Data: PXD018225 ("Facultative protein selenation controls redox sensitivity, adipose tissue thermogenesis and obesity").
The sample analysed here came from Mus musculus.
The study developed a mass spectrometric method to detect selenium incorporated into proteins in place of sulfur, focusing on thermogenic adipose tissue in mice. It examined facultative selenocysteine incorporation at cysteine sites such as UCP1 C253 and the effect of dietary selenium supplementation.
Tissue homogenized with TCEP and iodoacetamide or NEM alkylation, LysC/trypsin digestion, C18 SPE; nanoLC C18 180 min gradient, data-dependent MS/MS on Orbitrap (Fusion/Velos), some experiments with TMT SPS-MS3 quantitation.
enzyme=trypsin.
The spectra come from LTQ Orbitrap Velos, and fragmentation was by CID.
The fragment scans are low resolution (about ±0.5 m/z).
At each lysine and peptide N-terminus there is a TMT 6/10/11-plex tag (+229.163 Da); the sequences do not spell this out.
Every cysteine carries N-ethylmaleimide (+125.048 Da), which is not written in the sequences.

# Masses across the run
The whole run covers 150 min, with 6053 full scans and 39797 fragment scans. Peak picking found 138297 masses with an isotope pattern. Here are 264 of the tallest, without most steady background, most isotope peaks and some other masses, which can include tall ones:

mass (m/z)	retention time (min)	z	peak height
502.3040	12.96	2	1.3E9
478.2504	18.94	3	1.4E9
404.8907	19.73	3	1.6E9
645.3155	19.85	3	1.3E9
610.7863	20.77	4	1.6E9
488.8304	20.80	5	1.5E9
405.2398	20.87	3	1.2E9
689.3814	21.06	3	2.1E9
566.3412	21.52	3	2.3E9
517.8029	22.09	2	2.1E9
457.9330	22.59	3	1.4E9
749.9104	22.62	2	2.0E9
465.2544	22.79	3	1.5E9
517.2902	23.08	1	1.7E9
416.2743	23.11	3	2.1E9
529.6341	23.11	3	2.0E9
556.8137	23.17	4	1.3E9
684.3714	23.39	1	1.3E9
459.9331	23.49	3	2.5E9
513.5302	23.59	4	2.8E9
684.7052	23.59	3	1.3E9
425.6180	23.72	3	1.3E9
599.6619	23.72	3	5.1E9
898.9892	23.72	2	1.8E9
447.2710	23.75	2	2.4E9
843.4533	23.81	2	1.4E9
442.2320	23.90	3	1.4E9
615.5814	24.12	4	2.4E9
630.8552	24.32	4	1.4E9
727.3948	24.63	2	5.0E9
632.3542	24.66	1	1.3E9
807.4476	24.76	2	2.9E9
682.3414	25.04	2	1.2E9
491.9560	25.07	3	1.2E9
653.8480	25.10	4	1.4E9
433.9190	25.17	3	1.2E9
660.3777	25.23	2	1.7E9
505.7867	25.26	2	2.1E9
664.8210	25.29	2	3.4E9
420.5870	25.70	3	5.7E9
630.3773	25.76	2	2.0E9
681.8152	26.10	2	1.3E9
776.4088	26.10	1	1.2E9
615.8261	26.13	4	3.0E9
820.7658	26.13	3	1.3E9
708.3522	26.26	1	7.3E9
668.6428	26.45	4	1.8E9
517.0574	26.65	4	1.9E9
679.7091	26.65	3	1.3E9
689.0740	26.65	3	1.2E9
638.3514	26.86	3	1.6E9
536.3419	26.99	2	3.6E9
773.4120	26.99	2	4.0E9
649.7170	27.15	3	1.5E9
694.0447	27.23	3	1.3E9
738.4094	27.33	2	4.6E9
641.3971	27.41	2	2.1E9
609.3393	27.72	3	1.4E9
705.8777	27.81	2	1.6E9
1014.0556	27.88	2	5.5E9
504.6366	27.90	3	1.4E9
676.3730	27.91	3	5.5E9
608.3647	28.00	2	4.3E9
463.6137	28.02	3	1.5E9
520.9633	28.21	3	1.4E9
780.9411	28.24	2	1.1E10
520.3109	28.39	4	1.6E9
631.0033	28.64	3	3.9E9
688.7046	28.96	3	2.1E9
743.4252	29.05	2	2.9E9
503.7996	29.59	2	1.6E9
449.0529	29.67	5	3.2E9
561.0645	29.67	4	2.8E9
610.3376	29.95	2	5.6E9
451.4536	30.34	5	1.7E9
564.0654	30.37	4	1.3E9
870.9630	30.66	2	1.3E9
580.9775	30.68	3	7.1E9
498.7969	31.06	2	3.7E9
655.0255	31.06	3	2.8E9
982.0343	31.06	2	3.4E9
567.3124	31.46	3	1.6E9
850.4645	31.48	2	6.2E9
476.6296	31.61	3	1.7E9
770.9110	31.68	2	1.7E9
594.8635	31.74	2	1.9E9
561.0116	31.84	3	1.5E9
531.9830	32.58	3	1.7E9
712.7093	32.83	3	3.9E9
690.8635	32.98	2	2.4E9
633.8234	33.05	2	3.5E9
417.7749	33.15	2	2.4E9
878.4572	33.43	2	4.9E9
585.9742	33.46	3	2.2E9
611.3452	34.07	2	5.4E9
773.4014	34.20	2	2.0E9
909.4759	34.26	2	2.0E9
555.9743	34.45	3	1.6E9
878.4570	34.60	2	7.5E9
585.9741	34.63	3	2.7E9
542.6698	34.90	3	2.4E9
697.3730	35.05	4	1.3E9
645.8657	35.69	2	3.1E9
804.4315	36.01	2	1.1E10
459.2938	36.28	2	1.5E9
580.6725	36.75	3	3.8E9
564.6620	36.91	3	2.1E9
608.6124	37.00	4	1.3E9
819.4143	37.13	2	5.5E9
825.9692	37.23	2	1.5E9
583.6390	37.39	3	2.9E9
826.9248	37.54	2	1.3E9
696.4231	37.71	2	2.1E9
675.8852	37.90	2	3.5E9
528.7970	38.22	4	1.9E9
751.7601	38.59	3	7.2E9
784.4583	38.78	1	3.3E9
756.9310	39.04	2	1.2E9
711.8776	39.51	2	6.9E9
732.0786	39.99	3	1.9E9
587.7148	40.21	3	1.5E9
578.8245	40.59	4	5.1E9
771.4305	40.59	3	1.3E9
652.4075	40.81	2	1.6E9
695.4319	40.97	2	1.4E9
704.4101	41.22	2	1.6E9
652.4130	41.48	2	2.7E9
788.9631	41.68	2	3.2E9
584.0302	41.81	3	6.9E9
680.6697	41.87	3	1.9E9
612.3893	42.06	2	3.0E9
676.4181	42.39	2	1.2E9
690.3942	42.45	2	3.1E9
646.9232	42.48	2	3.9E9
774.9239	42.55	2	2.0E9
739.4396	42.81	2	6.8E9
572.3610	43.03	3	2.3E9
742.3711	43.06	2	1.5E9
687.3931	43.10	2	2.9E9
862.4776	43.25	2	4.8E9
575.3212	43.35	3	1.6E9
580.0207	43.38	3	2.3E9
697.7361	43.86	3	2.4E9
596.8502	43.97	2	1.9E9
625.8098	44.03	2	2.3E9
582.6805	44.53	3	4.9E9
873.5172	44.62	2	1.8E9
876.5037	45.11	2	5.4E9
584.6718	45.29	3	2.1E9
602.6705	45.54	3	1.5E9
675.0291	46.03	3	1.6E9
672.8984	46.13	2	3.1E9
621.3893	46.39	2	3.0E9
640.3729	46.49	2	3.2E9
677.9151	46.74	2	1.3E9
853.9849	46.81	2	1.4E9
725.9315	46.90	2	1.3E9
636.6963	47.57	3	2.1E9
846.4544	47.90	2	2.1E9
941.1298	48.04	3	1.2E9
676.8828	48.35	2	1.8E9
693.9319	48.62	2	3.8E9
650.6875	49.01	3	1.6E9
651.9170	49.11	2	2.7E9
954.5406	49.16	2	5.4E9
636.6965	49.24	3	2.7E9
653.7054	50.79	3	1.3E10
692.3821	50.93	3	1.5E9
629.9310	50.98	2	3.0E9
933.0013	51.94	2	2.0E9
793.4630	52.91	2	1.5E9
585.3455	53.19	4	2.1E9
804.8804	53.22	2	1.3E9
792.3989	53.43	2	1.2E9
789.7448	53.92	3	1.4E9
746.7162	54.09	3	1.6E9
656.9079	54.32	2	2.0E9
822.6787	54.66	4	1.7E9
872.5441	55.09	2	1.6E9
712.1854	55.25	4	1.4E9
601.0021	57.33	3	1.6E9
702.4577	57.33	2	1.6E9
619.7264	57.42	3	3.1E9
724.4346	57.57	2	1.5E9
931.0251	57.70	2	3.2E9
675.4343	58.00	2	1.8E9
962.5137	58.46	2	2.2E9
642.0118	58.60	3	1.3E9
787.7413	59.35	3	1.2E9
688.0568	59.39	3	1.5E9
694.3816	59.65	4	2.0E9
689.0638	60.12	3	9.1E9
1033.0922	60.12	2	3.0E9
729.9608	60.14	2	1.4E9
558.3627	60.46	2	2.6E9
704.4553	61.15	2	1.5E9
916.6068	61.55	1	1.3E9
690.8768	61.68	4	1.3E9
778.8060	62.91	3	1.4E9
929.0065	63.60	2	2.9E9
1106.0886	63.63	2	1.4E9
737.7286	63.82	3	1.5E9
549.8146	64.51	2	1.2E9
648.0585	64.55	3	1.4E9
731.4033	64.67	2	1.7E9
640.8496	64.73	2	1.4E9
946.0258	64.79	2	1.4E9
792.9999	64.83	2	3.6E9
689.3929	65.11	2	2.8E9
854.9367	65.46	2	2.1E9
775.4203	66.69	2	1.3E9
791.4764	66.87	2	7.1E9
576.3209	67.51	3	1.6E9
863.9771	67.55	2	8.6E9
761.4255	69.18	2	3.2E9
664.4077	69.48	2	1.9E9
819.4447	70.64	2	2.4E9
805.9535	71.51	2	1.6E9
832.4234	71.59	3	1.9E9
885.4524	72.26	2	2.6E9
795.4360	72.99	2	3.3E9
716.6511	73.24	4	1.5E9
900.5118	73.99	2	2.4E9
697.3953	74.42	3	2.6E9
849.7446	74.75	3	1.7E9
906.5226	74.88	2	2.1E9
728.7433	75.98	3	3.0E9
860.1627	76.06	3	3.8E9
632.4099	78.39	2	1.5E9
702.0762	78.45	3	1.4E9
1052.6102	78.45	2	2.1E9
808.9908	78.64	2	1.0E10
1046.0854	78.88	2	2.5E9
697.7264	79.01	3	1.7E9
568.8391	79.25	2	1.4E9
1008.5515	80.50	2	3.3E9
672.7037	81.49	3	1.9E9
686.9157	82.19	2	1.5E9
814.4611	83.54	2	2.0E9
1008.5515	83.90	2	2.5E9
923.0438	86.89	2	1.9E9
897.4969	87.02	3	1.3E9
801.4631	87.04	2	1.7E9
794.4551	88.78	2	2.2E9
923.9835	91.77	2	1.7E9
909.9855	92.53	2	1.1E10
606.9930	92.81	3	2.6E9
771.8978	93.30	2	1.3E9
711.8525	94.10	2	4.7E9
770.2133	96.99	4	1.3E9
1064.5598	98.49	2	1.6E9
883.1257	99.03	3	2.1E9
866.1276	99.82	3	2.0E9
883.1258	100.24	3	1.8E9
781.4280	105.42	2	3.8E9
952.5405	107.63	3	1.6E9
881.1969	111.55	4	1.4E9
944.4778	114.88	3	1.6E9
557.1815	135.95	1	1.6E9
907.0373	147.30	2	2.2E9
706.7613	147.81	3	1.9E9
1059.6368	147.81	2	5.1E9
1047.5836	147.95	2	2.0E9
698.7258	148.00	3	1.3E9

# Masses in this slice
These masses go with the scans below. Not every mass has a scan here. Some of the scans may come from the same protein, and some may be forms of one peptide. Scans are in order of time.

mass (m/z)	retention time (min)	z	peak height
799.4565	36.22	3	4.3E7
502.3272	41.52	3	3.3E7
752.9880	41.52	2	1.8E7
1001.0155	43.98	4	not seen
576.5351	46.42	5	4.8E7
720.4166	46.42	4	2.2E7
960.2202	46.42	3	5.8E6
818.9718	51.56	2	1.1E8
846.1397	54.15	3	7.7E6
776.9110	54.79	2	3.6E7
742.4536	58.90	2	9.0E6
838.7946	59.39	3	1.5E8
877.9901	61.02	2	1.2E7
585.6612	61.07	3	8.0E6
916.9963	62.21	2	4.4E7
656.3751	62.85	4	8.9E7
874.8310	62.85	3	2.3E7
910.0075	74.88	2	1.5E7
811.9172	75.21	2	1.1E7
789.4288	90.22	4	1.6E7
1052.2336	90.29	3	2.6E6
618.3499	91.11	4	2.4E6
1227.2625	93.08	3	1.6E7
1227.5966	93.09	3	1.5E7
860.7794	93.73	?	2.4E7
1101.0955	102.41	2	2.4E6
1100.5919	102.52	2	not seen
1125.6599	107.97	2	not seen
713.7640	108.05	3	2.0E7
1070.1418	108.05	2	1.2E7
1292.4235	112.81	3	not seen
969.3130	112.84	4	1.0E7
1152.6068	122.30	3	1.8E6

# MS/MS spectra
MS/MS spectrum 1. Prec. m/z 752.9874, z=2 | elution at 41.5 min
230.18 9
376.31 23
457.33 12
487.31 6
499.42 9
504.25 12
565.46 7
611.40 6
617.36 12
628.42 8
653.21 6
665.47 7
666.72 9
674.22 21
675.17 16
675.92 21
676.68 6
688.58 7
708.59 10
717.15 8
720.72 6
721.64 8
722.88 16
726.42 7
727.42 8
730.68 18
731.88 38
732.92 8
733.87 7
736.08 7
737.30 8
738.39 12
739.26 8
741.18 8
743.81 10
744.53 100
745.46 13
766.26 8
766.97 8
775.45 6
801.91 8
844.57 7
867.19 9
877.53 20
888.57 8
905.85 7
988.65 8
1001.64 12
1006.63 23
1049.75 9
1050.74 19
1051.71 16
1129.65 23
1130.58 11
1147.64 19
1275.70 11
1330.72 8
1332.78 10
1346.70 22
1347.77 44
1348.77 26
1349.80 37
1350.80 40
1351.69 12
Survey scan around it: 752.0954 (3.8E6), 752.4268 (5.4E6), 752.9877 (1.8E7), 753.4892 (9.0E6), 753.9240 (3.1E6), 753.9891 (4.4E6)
Peak assignments: 376.31 [y1 +K], 504.25 [y2 +Q], 617.36 [y3 +L], 877.53 [y5 +FI], 1006.63 [y6 +E], 499.42 [b2 +IR], 628.42 [b3 +E], 775.45 [b4 +F], 888.57 [b5 +I], 1001.64 [b6 +L], 1129.65 [b7 +Q], 565.46 [b7++], 487.31 [y2-NH3], 988.65 [y6-H2O], 611.40 [b3-NH3], 743.81 [precursor-H2O++], 1130.58 [b7 isotope]
Interpretation: IREFILQK
Posterior probability: 99%
Could also be: n/a
From: Vacuolar protein sorting-associated protein 52 homolog (Vps52, Q8C754)

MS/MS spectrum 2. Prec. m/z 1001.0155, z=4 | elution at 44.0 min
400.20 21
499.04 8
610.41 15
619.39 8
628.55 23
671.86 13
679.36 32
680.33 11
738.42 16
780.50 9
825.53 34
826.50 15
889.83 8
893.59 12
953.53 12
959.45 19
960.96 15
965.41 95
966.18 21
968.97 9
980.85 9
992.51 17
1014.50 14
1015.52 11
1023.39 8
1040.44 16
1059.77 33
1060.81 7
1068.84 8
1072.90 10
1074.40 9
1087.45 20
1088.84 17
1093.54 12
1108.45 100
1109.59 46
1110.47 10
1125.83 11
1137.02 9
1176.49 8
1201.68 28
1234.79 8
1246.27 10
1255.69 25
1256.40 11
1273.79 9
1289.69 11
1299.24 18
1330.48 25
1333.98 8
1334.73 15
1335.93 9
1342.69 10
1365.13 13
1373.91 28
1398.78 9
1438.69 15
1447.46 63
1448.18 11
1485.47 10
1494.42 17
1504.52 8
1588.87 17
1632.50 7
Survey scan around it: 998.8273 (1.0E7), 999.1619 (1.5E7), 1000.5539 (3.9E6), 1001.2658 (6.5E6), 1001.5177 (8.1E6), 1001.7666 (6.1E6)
Peak assignments: 679.36 [y7], 780.50 [y8 +T], 1014.50 [y10 +PH], 1255.69 [y13 +PGS], 628.55 [y13++], 1342.69 [y14 +S], 671.86 [y14++], 960.96 [y19++], 1125.83 [y22++ +ELS], 1176.49 [y23++ +T], 1333.98 [y27++], 889.83 [y27+++], 1398.78 [y28++ +E], 1447.46 [y29++ +P], 965.41 [y29+++], 1588.87 [y32++ +PAD], 1059.77 [y32+++], 1632.50 [y33++ +S], 1088.84 [y33+++], 400.20 [b2 +AV], 610.41 [b4 +PI], 738.42 [b5 +Q], 825.53 [b6 +S], 1334.73 [b11], 1273.79 [b23++], 1330.48 [b24++ +L], 1373.91 [b25++ +S], 1494.42 [b28++ +PGS], 1246.27 [y25-H2O++], 1289.69 [y26-H2O++], 1108.45 [b31+++ or b9], 1365.13 [b25-NH3++ or b25-H2O++], 680.33 [y7 isotope], 826.50 [b6 isotope], 1015.52 [y10 isotope], 1335.93 [b11 isotope]
Interpretation: AVPIQSPADPEASGTTELSHEQALSPGSPHTPAPPAAR
Posterior probability: 99%
Could also be: n/a
From: Serine beta-lactamase-like protein LACTB, mitochondrial (Lactb, Q9EP89)

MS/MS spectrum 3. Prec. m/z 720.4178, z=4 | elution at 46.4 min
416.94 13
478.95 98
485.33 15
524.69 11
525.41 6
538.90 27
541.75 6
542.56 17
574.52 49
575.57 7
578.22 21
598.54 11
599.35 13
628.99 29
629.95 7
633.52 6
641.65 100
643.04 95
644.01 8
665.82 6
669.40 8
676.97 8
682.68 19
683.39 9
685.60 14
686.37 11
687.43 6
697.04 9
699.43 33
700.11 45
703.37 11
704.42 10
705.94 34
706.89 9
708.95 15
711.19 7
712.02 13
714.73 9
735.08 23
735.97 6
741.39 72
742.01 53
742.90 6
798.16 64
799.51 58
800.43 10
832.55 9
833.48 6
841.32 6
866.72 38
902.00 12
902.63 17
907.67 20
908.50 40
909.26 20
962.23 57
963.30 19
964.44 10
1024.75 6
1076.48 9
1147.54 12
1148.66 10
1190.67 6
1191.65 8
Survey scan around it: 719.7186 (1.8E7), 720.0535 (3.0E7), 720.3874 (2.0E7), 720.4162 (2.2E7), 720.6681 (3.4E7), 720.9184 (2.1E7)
Peak assignments: 478.95 [y7++], 641.65 [y10++ +PLD], 705.94 [y11++ +E], 741.39 [y12++ +A], 798.16 [y13++ +L], 866.72 [y14++ +H], 578.22 [y14+++], 902.00 [y15++ +A], 832.55 [b3 +MKN], 416.94 [b3++], 1076.48 [b5 +PF], 538.90 [b5++], 1147.54 [b6 +A], 574.52 [b6++], 643.04 [b7++ +H], 699.43 [b8++ +L], 735.08 [b9++ +A], 799.51 [b10++ +E], 962.23 [b13++ +PLD], 669.40 [y4-NH3], 833.48 [b3 isotope], 1148.66 [b6 isotope]
Interpretation: MKNPFAHLAEPLDAAQPGKR
Posterior probability: 99%
Could also be: n/a
From: Cytoplasmic aconitate hydratase (Aco1, P28271)

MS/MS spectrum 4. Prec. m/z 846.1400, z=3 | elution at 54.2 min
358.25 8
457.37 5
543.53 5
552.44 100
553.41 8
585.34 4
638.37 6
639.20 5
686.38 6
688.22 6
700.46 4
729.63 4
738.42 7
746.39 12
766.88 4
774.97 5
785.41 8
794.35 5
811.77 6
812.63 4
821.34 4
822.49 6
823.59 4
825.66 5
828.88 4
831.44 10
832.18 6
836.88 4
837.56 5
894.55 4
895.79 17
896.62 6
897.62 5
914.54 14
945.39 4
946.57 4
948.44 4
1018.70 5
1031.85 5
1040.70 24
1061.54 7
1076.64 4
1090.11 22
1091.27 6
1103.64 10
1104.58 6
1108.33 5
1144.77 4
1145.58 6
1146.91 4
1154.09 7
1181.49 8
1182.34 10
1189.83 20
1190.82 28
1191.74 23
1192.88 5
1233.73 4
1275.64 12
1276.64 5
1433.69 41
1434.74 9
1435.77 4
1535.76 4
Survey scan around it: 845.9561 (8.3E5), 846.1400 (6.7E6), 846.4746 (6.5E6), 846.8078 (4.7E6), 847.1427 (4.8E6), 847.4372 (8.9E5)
Peak assignments: 746.39 [y6], 1103.64 [y7 +K], 552.44 [y7++], 1275.64 [y9 +GD], 638.37 [y9++], 738.42 [y11++ +TV], 1040.70 [y17++], 1090.11 [y18++ +V], 358.25 [b1 +Q], 457.37 [b2 +V], 585.34 [b4 +GA], 686.38 [b5 +T], 785.41 [b6 +V], 914.54 [b7 +E], 1061.54 [b8 +F], 1433.69 [b12], 895.79 [b13++ +K], 1108.33 [b17++], 1145.58 [b9-NH3], 1104.58 [y7 isotope], 1276.64 [y9 isotope], 1434.74 [b12 isotope]
Interpretation: QVGATVEFTVGDKPVNNFR
Posterior probability: 99%
Could also be: n/a
From: Protein unc-119 homolog A (Unc119, Q9Z2R6)

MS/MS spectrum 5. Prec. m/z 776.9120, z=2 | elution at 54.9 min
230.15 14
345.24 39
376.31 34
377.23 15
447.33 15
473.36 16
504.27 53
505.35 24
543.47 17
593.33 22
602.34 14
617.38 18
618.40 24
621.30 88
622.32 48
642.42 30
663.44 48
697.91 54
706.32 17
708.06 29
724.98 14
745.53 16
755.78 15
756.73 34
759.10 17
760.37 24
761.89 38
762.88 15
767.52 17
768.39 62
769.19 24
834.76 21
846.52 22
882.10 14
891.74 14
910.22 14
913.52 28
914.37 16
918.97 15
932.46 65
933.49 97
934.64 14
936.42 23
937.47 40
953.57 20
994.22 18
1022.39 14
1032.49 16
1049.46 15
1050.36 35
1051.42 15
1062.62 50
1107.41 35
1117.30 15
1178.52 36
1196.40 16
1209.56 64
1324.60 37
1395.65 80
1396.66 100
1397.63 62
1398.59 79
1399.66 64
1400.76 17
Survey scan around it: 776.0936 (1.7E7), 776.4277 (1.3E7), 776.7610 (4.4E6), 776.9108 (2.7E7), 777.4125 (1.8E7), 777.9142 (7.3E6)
Peak assignments: 376.31 [y1 +K], 447.33 [y2 +A], 504.27 [y3 +G], 617.38 [y4 +L], 932.46 [y6 +SC], 345.24 [b1 +D], 621.30 [b3 +FE], 936.42 [b5 +SC], 1049.46 [b6 +L], 593.33 [a3], 768.39 [precursor-H2O++], 505.35 [y3 isotope], 622.32 [b3 isotope]
Interpretation: DFESCLGAK
Posterior probability: 99%
Could also be: n/a
From: Cytoplasmic aconitate hydratase (Aco1, P28271)

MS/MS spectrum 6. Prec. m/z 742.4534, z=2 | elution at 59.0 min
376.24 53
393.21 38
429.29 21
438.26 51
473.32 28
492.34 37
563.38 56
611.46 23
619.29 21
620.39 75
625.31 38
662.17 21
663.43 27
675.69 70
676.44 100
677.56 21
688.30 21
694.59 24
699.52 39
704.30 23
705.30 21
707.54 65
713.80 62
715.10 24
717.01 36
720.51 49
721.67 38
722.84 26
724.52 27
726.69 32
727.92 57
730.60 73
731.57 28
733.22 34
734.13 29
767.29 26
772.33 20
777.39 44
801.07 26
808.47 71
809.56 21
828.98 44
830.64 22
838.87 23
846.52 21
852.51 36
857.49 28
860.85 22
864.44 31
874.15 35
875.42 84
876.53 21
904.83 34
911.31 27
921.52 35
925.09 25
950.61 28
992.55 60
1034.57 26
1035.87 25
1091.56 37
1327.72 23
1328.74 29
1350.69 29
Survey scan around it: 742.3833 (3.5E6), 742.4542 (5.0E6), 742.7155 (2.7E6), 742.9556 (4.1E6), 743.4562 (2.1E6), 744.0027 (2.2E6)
Peak assignments: 376.24 [y1 +K], 620.39 [y3 +PF], 707.54 [y4 +S], 808.47 [y5 +T], 921.52 [y6 +I], 992.55 [y7 +A], 1091.56 [y8 +V], 393.21 [b1 +Y], 492.34 [b2 +V], 563.38 [b3 +A], 676.44 [b4 +I], 777.39 [b5 +T], 864.44 [b6 +S], 846.52 [b6-H2O], 733.22 [precursor-H2O++], 677.56 [b4 isotope], 809.56 [y5 isotope]
Interpretation: YVAITSPFK
Posterior probability: 99%
Could also be: n/a
From: Beta-2 adrenergic receptor (Adrb2, P18762)

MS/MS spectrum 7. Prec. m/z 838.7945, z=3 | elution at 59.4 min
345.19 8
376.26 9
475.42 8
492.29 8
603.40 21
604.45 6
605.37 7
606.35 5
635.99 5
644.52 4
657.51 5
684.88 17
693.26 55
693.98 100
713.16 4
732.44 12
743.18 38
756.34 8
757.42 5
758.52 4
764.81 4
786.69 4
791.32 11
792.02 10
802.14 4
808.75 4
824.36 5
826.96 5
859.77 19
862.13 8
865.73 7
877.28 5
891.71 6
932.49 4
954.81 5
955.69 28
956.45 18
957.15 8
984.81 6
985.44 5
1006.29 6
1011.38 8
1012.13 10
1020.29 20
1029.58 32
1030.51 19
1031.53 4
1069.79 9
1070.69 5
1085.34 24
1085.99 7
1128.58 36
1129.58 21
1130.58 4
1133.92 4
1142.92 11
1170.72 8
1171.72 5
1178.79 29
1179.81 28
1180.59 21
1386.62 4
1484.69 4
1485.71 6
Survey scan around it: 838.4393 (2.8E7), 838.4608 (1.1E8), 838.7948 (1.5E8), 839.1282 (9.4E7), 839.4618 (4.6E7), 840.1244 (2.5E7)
Peak assignments: 376.26 [y1 +K], 475.42 [y2 +V], 603.40 [y4 +GA], 732.44 [y5 +E], 932.49 [y7 +SL], 1029.58 [y8 +P], 1128.58 [y9 +V], 862.13 [y14++], 1085.34 [y17++ +FIW], 345.19 [b1 +D], 492.29 [b2 +F], 605.37 [b3 +I], 985.44 [b6 +WGH], 635.99 [b8++ +RE], 693.26 [b9++ +D], 1484.69 [b10 +V], 743.18 [b10++], 891.71 [b13++ +PSL], 1020.29 [b16++ +EGA], 1069.79 [b17++ +V], 791.32 [b4 or b11++], 604.45 [y4 isotope], 1030.51 [y8 isotope], 1129.58 [y9 isotope]
Interpretation: DFIWGHREDVPSLEGAVK as its M+1 isotope
Posterior probability: 99%
Could also be: n/a
From: GDP-fucose protein O-fucosyltransferase 2 (Pofut2, Q8VHI3)

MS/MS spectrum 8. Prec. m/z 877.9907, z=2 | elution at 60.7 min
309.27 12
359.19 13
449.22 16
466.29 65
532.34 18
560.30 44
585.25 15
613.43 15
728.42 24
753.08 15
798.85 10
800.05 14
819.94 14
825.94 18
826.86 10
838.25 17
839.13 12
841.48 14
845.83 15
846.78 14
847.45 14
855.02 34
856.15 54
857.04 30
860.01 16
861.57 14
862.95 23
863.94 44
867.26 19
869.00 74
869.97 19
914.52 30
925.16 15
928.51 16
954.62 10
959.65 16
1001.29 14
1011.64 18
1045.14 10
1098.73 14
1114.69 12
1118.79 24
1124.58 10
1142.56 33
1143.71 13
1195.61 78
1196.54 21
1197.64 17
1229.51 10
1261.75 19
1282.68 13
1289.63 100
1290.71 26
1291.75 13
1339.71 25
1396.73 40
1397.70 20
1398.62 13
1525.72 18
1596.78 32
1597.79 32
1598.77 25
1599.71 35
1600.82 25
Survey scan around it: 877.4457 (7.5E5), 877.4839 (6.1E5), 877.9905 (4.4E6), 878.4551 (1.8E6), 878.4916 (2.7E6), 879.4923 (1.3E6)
Peak assignments: 466.29 [y4], 613.43 [y5 +F], 914.52 [y8 +STL], 1098.73 [y10 +AL], 1195.61 [y11 +P], 1282.68 [y12 +S], 1339.71 [y13 +G], 1396.73 [y14 +G], 359.19 [b1 +E], 560.30 [b4 +GGS], 728.42 [b6 +PA], 841.48 [b7 +L], 928.51 [b8 +S], 1142.56 [b10 +TL], 1289.63 [b11 +F], 449.22 [y4-NH3], 1124.58 [b10-H2O], 532.34 [a4], 869.00 [precursor-H2O++], 1143.71 [b10 isotope], 1196.54 [y11 isotope], 1290.71 [b11 isotope], 1397.70 [y14 isotope]
Interpretation: EGGSPALSTLFPPPR
Posterior probability: 99%
Could also be: n/a
From: Solute carrier family 12 member 9 (Slc12a9, Q99MR3)

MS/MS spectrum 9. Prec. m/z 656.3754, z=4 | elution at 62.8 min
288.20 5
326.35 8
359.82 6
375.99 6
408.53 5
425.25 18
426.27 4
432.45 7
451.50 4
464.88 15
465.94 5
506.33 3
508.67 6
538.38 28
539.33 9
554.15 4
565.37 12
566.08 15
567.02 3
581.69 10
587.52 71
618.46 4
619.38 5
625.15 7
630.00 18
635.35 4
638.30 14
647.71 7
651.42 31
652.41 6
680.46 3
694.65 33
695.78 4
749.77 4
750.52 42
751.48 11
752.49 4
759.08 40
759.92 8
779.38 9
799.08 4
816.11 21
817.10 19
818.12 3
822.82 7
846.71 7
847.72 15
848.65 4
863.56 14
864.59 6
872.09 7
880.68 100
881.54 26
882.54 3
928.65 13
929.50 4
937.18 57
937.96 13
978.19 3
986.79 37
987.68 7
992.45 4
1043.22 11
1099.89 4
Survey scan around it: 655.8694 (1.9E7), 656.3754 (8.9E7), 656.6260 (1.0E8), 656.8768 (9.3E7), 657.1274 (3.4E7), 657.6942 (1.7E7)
Peak assignments: 288.20 [y2 +LR], 425.25 [y3 +H], 538.38 [y4 +L], 651.42 [y5 +I], 326.35 [y5++], 750.52 [y6 +V], 863.56 [y7 +L], 618.46 [y10++ +ENE], 359.82 [b2++ +MK], 928.65 [b4 +PI], 464.88 [b4++], 694.65 [b8++], 759.08 [b9++ +E], 816.11 [b10++ +N], 880.68 [b11++ +E], 937.18 [b12++ +L], 986.79 [b13++ +V], 1043.22 [b14++ +I], 779.38 [b16+++ +LH], 566.08 [b6++ or y14+++], 426.27 [y3 isotope], 539.33 [y4 isotope], 652.41 [y5 isotope], 751.48 [y6 isotope], 864.59 [y7 isotope], 929.50 [b4 isotope]
Interpretation: MKPISDQEENELVILHLR
Posterior probability: 99%
Could also be: n/a
From: TBC1 domain family member 4 (Tbc1d4, Q8BYJ6)

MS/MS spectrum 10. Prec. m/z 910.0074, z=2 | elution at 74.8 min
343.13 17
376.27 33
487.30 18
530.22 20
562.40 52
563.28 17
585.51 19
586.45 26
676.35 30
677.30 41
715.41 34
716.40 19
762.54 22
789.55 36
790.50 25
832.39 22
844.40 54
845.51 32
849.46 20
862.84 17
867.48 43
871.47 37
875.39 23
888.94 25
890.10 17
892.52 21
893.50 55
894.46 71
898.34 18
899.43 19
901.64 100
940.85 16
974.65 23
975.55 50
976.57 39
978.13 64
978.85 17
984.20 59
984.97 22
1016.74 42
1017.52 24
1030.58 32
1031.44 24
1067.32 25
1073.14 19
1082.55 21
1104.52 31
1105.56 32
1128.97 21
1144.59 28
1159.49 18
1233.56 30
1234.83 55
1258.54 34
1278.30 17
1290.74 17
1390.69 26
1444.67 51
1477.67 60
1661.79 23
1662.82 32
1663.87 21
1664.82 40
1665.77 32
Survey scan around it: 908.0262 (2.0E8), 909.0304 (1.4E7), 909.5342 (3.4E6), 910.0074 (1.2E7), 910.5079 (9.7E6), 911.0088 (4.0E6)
Peak assignments: 376.27 [y1 +K], 562.40 [y3 +GE], 676.35 [y4 +N], 789.55 [y5 +I], 975.55 [y6 +W], 1104.52 [y7 +E], 1233.56 [y8 +E], 343.13 [b1 +L], 487.30 [b3 +SG], 586.45 [b4 +V], 715.41 [b5 +E], 844.40 [b6 +E], 1030.58 [b7 +W], 563.28 [y3 isotope], 716.40 [b5 isotope], 845.51 [b6 isotope], 976.57 [y6 isotope], 1031.44 [b7 isotope]
Interpretation: LSGVEEWINGEK
Posterior probability: 99%
Could also be: n/a
From: Sodium/nucleoside cotransporter 2 (Slc28a2, O88627)

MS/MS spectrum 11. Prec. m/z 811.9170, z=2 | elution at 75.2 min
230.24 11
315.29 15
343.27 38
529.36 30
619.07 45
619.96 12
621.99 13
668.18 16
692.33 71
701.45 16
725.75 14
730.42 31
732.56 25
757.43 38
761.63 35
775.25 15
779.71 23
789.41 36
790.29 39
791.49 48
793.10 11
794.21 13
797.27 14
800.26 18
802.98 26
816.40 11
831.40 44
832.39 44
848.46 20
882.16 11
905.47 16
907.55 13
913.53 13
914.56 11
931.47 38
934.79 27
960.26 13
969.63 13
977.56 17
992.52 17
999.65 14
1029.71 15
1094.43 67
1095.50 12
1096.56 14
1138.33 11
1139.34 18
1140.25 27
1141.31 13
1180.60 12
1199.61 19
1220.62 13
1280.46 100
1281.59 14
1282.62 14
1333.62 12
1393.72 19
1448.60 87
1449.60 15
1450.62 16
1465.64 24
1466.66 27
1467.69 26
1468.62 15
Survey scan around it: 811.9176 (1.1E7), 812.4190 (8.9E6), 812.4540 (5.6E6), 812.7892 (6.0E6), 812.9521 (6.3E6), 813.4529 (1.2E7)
Peak assignments: 775.25 [y6], 832.39 [y7 +G], 931.47 [y8 +V], 1094.43 [y9 +Y], 1280.46 [y10 +W], 343.27 [b1 +L], 529.36 [b2 +W], 692.33 [b3 +Y], 791.49 [b4 +V], 848.46 [b5 +G], 905.47 [b6 +G], 992.52 [b7 +S], 1220.62 [b8 +C], 1333.62 [b9 +L], 1448.60 [b10 +D], 315.29 [a1], 802.98 [precursor-H2O++], 1095.50 [y9 isotope], 1281.59 [y10 isotope], 1449.60 [b10 isotope]
Interpretation: LWYVGGSCLDR
Posterior probability: 99%
Could also be: n/a
From: TBC1 domain family member 4 (Tbc1d4, Q8BYJ6)

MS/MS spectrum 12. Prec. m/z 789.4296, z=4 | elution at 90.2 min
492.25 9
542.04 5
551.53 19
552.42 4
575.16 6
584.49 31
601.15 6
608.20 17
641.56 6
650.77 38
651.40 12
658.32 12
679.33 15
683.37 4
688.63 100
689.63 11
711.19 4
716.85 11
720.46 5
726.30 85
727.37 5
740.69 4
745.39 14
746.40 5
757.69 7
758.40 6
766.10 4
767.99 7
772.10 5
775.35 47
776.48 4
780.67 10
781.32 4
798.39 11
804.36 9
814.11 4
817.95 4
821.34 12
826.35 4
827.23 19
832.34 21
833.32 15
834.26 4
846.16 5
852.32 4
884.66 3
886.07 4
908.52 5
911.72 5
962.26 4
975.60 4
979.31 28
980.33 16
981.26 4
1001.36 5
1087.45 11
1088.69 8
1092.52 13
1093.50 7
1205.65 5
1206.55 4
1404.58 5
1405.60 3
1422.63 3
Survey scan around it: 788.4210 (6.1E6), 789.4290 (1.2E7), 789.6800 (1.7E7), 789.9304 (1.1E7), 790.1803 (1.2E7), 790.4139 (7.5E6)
Peak assignments: 658.32 [y5], 745.39 [y6 +S], 832.34 [y7 +S], 979.31 [y8 +F], 1092.52 [y9 +L], 821.34 [y14++], 584.49 [b11+++], 911.72 [b12++ +A], 608.20 [b12+++], 975.60 [b13++ +Q], 650.77 [b13+++], 688.63 [b14+++ +L], 726.30 [b15+++ +L], 775.35 [b16+++ +F], 804.36 [b17+++ +S], 746.40 [y6 isotope], 833.32 [y7 isotope], 980.33 [y8 isotope], 1093.50 [y9 isotope]
Interpretation: MLPLTEENKHVAQLLFSSGTCPR
Posterior probability: 99%
Could also be: n/a
From: tRNA pseudouridine synthase Pus10 (Pus10, Q9D3U0)

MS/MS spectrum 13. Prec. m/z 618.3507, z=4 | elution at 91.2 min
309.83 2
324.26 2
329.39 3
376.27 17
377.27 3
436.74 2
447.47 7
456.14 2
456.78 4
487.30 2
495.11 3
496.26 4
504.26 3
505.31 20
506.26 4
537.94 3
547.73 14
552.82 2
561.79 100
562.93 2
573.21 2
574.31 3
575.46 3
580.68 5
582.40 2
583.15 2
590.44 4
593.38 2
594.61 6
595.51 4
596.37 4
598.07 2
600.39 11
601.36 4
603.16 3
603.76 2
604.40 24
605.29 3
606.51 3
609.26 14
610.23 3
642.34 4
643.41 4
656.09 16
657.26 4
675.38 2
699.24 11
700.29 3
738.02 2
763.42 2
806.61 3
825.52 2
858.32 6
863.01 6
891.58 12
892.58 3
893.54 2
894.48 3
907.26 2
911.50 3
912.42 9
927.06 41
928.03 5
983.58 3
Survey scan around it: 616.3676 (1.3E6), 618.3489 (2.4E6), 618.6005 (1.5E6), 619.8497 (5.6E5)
Peak assignments: 376.27 [y1 +K], 656.09 [y16+++], 806.61 [b12++], 863.01 [b13++ +L], 891.58 [b14++ +G], 927.06 [b15++ +A], 600.39 [y3-H2O], 505.31 [y2 or b2], 699.24 [y11++ or y17-H2O+++], 377.27 [y1 isotope]
Interpretation: QFEQLQAAIHTDLGALEK
Posterior probability: 99%
Could also be: n/a
From: MLV-related proviral Env polyprotein (P10404)

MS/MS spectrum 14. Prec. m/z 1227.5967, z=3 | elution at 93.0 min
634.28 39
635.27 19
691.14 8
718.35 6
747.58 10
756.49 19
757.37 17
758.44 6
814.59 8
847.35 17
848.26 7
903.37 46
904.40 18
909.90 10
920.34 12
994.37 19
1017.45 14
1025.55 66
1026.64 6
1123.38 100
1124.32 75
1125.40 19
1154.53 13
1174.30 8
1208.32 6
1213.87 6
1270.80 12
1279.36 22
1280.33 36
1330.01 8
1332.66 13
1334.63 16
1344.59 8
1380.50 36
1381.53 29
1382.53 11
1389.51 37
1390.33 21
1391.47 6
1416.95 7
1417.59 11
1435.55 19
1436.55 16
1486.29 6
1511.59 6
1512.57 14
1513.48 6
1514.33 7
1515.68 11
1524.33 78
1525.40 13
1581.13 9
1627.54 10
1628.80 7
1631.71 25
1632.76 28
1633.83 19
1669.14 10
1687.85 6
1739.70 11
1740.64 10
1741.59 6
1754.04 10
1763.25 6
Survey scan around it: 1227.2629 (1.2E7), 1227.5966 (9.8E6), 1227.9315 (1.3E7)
Peak assignments: -
Interpretation: none found

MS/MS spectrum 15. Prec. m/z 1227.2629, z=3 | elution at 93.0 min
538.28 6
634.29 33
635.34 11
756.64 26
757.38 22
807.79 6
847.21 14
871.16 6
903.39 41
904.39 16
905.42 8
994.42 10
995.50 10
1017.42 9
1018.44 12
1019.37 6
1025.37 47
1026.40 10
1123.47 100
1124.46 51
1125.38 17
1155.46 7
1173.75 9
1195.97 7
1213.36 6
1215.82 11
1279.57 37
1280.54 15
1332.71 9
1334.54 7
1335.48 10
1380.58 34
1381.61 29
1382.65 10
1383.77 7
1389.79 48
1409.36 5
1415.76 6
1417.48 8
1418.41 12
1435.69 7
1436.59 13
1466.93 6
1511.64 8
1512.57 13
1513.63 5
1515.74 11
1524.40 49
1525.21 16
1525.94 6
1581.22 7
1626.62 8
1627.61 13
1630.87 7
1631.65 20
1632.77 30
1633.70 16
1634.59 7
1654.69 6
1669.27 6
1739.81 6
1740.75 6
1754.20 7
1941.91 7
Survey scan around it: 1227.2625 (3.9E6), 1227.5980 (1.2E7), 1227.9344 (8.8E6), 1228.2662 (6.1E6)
Peak assignments: 634.29 [y6], 903.39 [y9 +PGD], 1017.42 [y10 +N], 1380.58 [y13 +PEH], 1511.64 [y14 +M], 756.64 [y14++], 1626.62 [y15 +D], 1739.81 [y16 +I], 1025.37 [y19++ +PLV], 1173.75 [y22++ +TPV], 1279.57 [y24++ +PN], 1632.77 [y30++], 994.42 [b7], 1123.47 [b8 +E], 1334.54 [b10 +PN], 1435.69 [b11 +T], 1631.65 [b13 +PV], 1018.44 [b17-H2O++], 635.34 [y6 isotope], 904.39 [y9 isotope], 1124.46 [b8 isotope], 1381.61 [y13 isotope], 1740.75 [y16 isotope]
Interpretation: DANSTEFEPNTPVPLVIDMPEHNPGDLGGTMR
Posterior probability: 90%
Could also be: n/a
From: CTP synthase 2 (Ctps2, P70303)

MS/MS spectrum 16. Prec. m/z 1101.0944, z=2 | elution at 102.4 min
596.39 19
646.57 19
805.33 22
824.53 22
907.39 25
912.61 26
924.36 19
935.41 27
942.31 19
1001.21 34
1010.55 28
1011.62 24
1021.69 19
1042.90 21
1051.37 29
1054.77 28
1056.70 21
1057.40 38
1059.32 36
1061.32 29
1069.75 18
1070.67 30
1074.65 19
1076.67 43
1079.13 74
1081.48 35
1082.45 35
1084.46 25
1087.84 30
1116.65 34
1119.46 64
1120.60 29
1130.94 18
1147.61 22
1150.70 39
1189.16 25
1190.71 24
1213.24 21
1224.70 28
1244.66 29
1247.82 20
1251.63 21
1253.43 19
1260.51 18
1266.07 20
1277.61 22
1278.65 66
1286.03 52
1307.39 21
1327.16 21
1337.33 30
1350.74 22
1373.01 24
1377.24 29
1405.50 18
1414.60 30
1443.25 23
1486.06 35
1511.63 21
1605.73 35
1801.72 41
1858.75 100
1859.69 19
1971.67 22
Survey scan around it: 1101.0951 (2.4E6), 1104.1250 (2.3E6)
Peak assignments: 1119.46 [y11], 1190.71 [y12 +A], 1277.61 [y13 +S], 596.39 [b4], 824.53 [b5 +C], 1010.55 [b7 +VS], 1081.48 [b8 +A], 1120.60 [y11 isotope]
Interpretation: LGPVCVSAPASMLAVTSSR as its M+1 isotope
Posterior probability: 70%
Could also be: n/a
From: PR domain zinc finger protein 2 (Prdm2, A2A7B5), if the peptide is right

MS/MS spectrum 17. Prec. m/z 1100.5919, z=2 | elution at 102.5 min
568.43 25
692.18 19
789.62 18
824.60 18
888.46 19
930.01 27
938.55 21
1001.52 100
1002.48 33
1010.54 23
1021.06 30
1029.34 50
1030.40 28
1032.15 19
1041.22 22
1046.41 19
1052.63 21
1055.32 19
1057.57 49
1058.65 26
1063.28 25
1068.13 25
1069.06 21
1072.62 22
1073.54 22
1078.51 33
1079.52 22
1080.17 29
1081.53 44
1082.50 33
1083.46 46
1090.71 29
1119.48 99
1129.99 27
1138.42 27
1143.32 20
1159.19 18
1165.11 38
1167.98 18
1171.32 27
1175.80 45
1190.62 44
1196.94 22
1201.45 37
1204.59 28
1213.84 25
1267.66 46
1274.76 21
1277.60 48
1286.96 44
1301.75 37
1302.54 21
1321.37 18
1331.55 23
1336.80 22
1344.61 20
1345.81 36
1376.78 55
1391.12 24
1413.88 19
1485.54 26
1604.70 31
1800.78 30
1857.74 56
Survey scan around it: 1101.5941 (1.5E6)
Peak assignments: 1119.48 [y11], 1190.62 [y12 +A], 1277.60 [y13 +S], 1376.78 [y14 +V], 1604.70 [y15 +C], 1800.78 [y17 +PV], 1857.74 [y18 +G], 1010.54 [b7], 1081.53 [b8 +A], 1336.80 [b11 +PAS], 568.43 [a4], 1082.50 [b8 isotope]
Interpretation: LGPVCVSAPASMLAVTSSR
Posterior probability: 90%
Could also be: n/a
From: PR domain zinc finger protein 2 (Prdm2, A2A7B5)

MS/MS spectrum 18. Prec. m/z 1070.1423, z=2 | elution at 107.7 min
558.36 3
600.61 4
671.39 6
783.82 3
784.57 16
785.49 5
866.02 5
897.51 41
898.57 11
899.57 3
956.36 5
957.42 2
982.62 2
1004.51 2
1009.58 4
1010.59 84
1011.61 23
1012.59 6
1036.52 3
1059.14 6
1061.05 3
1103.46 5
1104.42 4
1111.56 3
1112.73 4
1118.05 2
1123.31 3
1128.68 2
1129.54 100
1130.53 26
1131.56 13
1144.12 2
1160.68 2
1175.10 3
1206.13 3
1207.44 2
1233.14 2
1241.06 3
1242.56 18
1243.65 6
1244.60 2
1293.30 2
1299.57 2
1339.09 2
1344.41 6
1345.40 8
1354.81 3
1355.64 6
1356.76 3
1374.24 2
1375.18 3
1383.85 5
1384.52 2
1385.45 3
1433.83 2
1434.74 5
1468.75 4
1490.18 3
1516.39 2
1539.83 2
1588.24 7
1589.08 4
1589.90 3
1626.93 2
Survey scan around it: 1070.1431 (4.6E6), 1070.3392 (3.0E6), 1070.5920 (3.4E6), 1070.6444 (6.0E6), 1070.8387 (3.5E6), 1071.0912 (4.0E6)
Peak assignments: 1111.56 [y7], 1242.56 [y8 +M], 1355.64 [y9 +L], 1468.75 [y10 +L], 671.39 [b4], 784.57 [b5 +L], 897.51 [b6 +L], 1626.93 [b12], 1010.59 [b7-H2O], 1061.05 [precursor-H2O++], 898.57 [b6 isotope], 1011.61 [b7-H2O isotope], 1243.65 [y8 isotope], 1356.76 [y9 isotope]
Interpretation: QVITLLMDEQLLHK
Posterior probability: 95%
Could also be: n/a
From: ENTH domain containing 1 (Enthd1, E9Q1Z2)

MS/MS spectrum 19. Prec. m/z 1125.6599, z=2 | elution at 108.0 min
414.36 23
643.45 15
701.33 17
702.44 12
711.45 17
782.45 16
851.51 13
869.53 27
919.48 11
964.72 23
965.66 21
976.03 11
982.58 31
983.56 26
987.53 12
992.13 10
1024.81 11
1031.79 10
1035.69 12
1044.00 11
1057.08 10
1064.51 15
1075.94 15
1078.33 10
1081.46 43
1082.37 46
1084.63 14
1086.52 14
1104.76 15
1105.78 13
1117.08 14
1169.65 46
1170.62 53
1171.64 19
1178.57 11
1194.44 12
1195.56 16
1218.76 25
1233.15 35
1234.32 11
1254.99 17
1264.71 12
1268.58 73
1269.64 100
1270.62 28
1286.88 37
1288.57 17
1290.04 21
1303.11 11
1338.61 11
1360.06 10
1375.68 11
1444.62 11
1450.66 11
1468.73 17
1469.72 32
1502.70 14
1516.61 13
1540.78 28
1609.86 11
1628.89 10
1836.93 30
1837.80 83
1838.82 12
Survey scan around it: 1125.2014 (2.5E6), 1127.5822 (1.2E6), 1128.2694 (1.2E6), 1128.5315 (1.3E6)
Peak assignments: 701.33 [y7], 987.53 [y10 +ASQ], 1171.64 [y12 +AL], 1268.58 [y13 +P], 1468.73 [y15 +SL], 1836.93 [y19], 919.48 [y19++], 976.03 [y20++ +L], 414.36 [b2 +AL], 711.45 [b5 +PSL], 782.45 [b6 +A], 869.53 [b7 +S], 982.58 [b8 +L], 851.51 [b7-H2O], 964.72 [b8-H2O], 1628.89 [b15-H2O]
Interpretation: ALPSLASLPALASQPALASSR
Posterior probability: 90%
Could also be: n/a
From: TBC1 domain family member 4 (Tbc1d4, Q8BYJ6)

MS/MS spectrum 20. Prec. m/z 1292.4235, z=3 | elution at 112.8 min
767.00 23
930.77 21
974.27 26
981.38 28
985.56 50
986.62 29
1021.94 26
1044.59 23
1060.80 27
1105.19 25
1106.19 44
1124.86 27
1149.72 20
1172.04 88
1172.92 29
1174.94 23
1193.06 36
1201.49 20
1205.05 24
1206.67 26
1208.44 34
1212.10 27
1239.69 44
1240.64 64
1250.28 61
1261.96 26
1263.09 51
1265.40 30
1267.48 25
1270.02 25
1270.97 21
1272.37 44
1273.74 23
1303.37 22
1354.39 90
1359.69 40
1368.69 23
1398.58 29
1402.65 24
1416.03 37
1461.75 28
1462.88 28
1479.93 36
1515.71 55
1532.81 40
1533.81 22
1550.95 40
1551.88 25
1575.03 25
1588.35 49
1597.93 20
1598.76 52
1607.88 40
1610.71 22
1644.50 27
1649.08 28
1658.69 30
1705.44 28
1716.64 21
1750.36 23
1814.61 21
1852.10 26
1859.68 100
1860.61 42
Peak assignments: 1044.59 [y8], 930.77 [y13++], 981.38 [y14++ +T], 1172.04 [y18++], 1588.35 [y25++], 1644.50 [y26++ +L], 1201.49 [b6], 1461.75 [b8 +IF], 1532.81 [b9 +A], 767.00 [b9++], 1359.69 [b18++], 1416.03 [b19++ +I], 1479.93 [b20++ +Q], 1550.95 [b22++ +AA], 1607.88 [b23++ +L], 1750.36 [b26++ +TLA], 1649.08 [b24-H2O++], 1705.44 [b25-H2O++], 1515.71 [b21++ or b9-NH3], 1462.88 [b8 isotope], 1533.81 [b9 isotope]
Interpretation: KLGESCIFAPANVTSEKEIQAALTLAK as its M+1 isotope
Posterior probability: 50%
Could also be: KLGESCIFAPAN[Deamidated]VTSEKEIQAALTLAK - 45%
From: 3-hydroxyacyl-CoA dehydrogenase type-2 (Hsd17b10, A2AFQ2)

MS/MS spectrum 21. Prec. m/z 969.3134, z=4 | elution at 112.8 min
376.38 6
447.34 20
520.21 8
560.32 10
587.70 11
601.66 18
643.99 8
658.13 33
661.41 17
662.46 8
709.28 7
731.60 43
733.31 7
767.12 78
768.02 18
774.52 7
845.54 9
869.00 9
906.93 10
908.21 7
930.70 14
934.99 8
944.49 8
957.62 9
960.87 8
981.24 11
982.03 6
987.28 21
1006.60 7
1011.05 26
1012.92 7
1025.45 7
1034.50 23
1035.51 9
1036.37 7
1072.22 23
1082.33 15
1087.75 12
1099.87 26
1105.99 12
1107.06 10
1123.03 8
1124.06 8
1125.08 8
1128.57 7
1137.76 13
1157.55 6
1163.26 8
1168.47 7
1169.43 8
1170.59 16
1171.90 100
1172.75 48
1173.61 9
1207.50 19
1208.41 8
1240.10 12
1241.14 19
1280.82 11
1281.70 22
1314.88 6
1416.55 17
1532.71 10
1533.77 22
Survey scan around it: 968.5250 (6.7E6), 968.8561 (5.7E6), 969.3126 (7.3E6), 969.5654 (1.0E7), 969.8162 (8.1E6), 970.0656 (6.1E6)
Peak assignments: 376.38 [y1 +K], 447.34 [y2 +A], 560.32 [y3 +L], 661.41 [y4 +T], 774.52 [y5 +L], 845.54 [y6 +A], 1157.55 [y9 +IQA], 643.99 [y10++ +E], 930.70 [y13++ +SEK], 981.24 [y14++ +T], 1087.75 [y16++ +NV], 1123.03 [y17++ +A], 1171.90 [y18++ +P], 1207.50 [y19++ +A], 1280.82 [y20++ +F], 601.66 [b6++], 1314.88 [b7 +I], 658.13 [b7++], 731.60 [b8++ +F], 1532.71 [b9 +A], 767.12 [b9++], 908.21 [b12++ +PAN], 957.62 [b13++ +V], 944.49 [b19+++], 1072.22 [b23+++], 1105.99 [b24+++ +T], 662.46 [y4 isotope]
Interpretation: KLGESCIFAPANVTSEKEIQAALTLAK
Posterior probability: 99%
Could also be: n/a
From: 3-hydroxyacyl-CoA dehydrogenase type-2 (Hsd17b10, A2AFQ2)

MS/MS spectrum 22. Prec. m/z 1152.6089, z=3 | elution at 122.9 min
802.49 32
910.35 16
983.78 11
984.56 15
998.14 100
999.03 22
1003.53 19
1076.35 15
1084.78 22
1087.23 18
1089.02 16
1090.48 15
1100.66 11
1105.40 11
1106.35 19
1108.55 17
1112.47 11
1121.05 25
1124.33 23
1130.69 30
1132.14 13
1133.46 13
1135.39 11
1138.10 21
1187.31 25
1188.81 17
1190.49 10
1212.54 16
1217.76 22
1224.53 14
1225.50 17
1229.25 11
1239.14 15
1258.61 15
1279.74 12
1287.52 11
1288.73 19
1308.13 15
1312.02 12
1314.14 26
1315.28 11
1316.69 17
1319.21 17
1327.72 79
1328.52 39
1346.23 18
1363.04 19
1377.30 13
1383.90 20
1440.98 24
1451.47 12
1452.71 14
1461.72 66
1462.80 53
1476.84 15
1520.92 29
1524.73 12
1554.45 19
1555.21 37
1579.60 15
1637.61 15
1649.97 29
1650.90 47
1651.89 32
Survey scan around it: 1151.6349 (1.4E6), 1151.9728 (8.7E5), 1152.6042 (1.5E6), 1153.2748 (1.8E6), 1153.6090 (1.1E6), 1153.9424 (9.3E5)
Peak assignments: 802.49 [y5], 1190.49 [y8 +SWD], 1461.72 [y11 +PSS], 910.35 [y12++ +K], 1084.78 [y14++ +YW], 1212.54 [y17++ +GQA], 1520.92 [y22++], 1288.73 [b9], 1451.47 [b10 +Y], 1637.61 [b11 +W], 998.14 [b12++ +K], 1133.46 [b15++ +PSS], 1327.72 [b18++ +SWD], 1440.98 [b20++ +LI], 1462.80 [y11 isotope]
Interpretation: WGCETTGQAYWKPSSSWDLISLK
Posterior probability: 99%
Could also be: n/a
From: MLV-related proviral Env polyprotein (P10404)

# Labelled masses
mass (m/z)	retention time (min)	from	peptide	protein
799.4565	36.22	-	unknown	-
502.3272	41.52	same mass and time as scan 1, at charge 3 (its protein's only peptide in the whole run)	IREFILQK	Vps52 (rests on one peptide)
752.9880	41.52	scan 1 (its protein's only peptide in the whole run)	IREFILQK	Vps52 (rests on one peptide)
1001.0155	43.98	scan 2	AVPIQSPADPEASGTTELSHEQALSPGSPHTPAPPAAR	Lactb
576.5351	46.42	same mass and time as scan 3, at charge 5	MKNPFAHLAEPLDAAQPGKR	Aco1
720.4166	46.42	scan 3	MKNPFAHLAEPLDAAQPGKR	Aco1
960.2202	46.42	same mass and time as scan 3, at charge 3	MKNPFAHLAEPLDAAQPGKR	Aco1
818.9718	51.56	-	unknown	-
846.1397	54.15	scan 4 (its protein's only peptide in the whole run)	QVGATVEFTVGDKPVNNFR	Unc119 (rests on one peptide)
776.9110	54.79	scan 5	DFESCLGAK	Aco1
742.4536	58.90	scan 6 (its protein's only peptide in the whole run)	YVAITSPFK	Adrb2 (rests on one peptide)
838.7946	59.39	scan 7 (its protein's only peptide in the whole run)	DFIWGHREDVPSLEGAVK as its M+1 isotope	Pofut2 (rests on one peptide)
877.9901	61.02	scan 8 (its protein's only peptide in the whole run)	EGGSPALSTLFPPPR	Slc12a9 (rests on one peptide)
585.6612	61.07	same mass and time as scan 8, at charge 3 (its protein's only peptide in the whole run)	EGGSPALSTLFPPPR	Slc12a9 (rests on one peptide)
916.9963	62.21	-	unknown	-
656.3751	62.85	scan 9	MKPISDQEENELVILHLR	Tbc1d4
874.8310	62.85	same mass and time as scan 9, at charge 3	MKPISDQEENELVILHLR	Tbc1d4
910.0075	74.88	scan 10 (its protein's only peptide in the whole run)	LSGVEEWINGEK	Slc28a2 (rests on one peptide)
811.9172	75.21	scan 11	LWYVGGSCLDR	Tbc1d4
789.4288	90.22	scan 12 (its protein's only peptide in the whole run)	MLPLTEENKHVAQLLFSSGTCPR	Pus10 (rests on one peptide)
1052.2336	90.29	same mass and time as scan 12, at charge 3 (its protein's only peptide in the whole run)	MLPLTEENKHVAQLLFSSGTCPR	Pus10 (rests on one peptide)
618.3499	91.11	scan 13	QFEQLQAAIHTDLGALEK	MLV-related proviral Env polyprotein (P10404)
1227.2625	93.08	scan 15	DANSTEFEPNTPVPLVIDMPEHNPGDLGGTMR	Ctps2
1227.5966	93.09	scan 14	unknown	-
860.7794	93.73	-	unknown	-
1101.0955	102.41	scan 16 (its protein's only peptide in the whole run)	LGPVCVSAPASMLAVTSSR as its M+1 isotope (uncertain)	Prdm2, if the peptide is right (rests on one peptide)
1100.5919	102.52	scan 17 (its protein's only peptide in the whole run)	LGPVCVSAPASMLAVTSSR	Prdm2 (rests on one peptide)
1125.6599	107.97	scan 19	ALPSLASLPALASQPALASSR	Tbc1d4
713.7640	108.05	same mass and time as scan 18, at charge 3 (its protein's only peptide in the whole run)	QVITLLMDEQLLHK	Enthd1 (rests on one peptide)
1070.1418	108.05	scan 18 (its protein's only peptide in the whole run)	QVITLLMDEQLLHK	Enthd1 (rests on one peptide)
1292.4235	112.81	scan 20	KLGESCIFAPANVTSEKEIQAALTLAK as its M+1 isotope (uncertain)	Hsd17b10
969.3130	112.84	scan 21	KLGESCIFAPANVTSEKEIQAALTLAK	Hsd17b10
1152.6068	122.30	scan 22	WGCETTGQAYWKPSSSWDLISLK	MLV-related proviral Env polyprotein (P10404)

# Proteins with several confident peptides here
- Scans 3 and 5: 2 peptides of Cytoplasmic aconitate hydratase (Aco1, P28271). These scans cover residues 1-20 and 388-396 of its 889 residues.
- Scans 9, 11 and 19: 3 peptides of TBC1 domain family member 4 (Tbc1d4, Q8BYJ6). These scans cover residues 38-48, 279-299 and 509-526 of its 1307 residues.
- Scans 13 and 22: 2 peptides of MLV-related proviral Env polyprotein (P10404). These scans cover residues 129-151 and 475-492 of its 641 residues.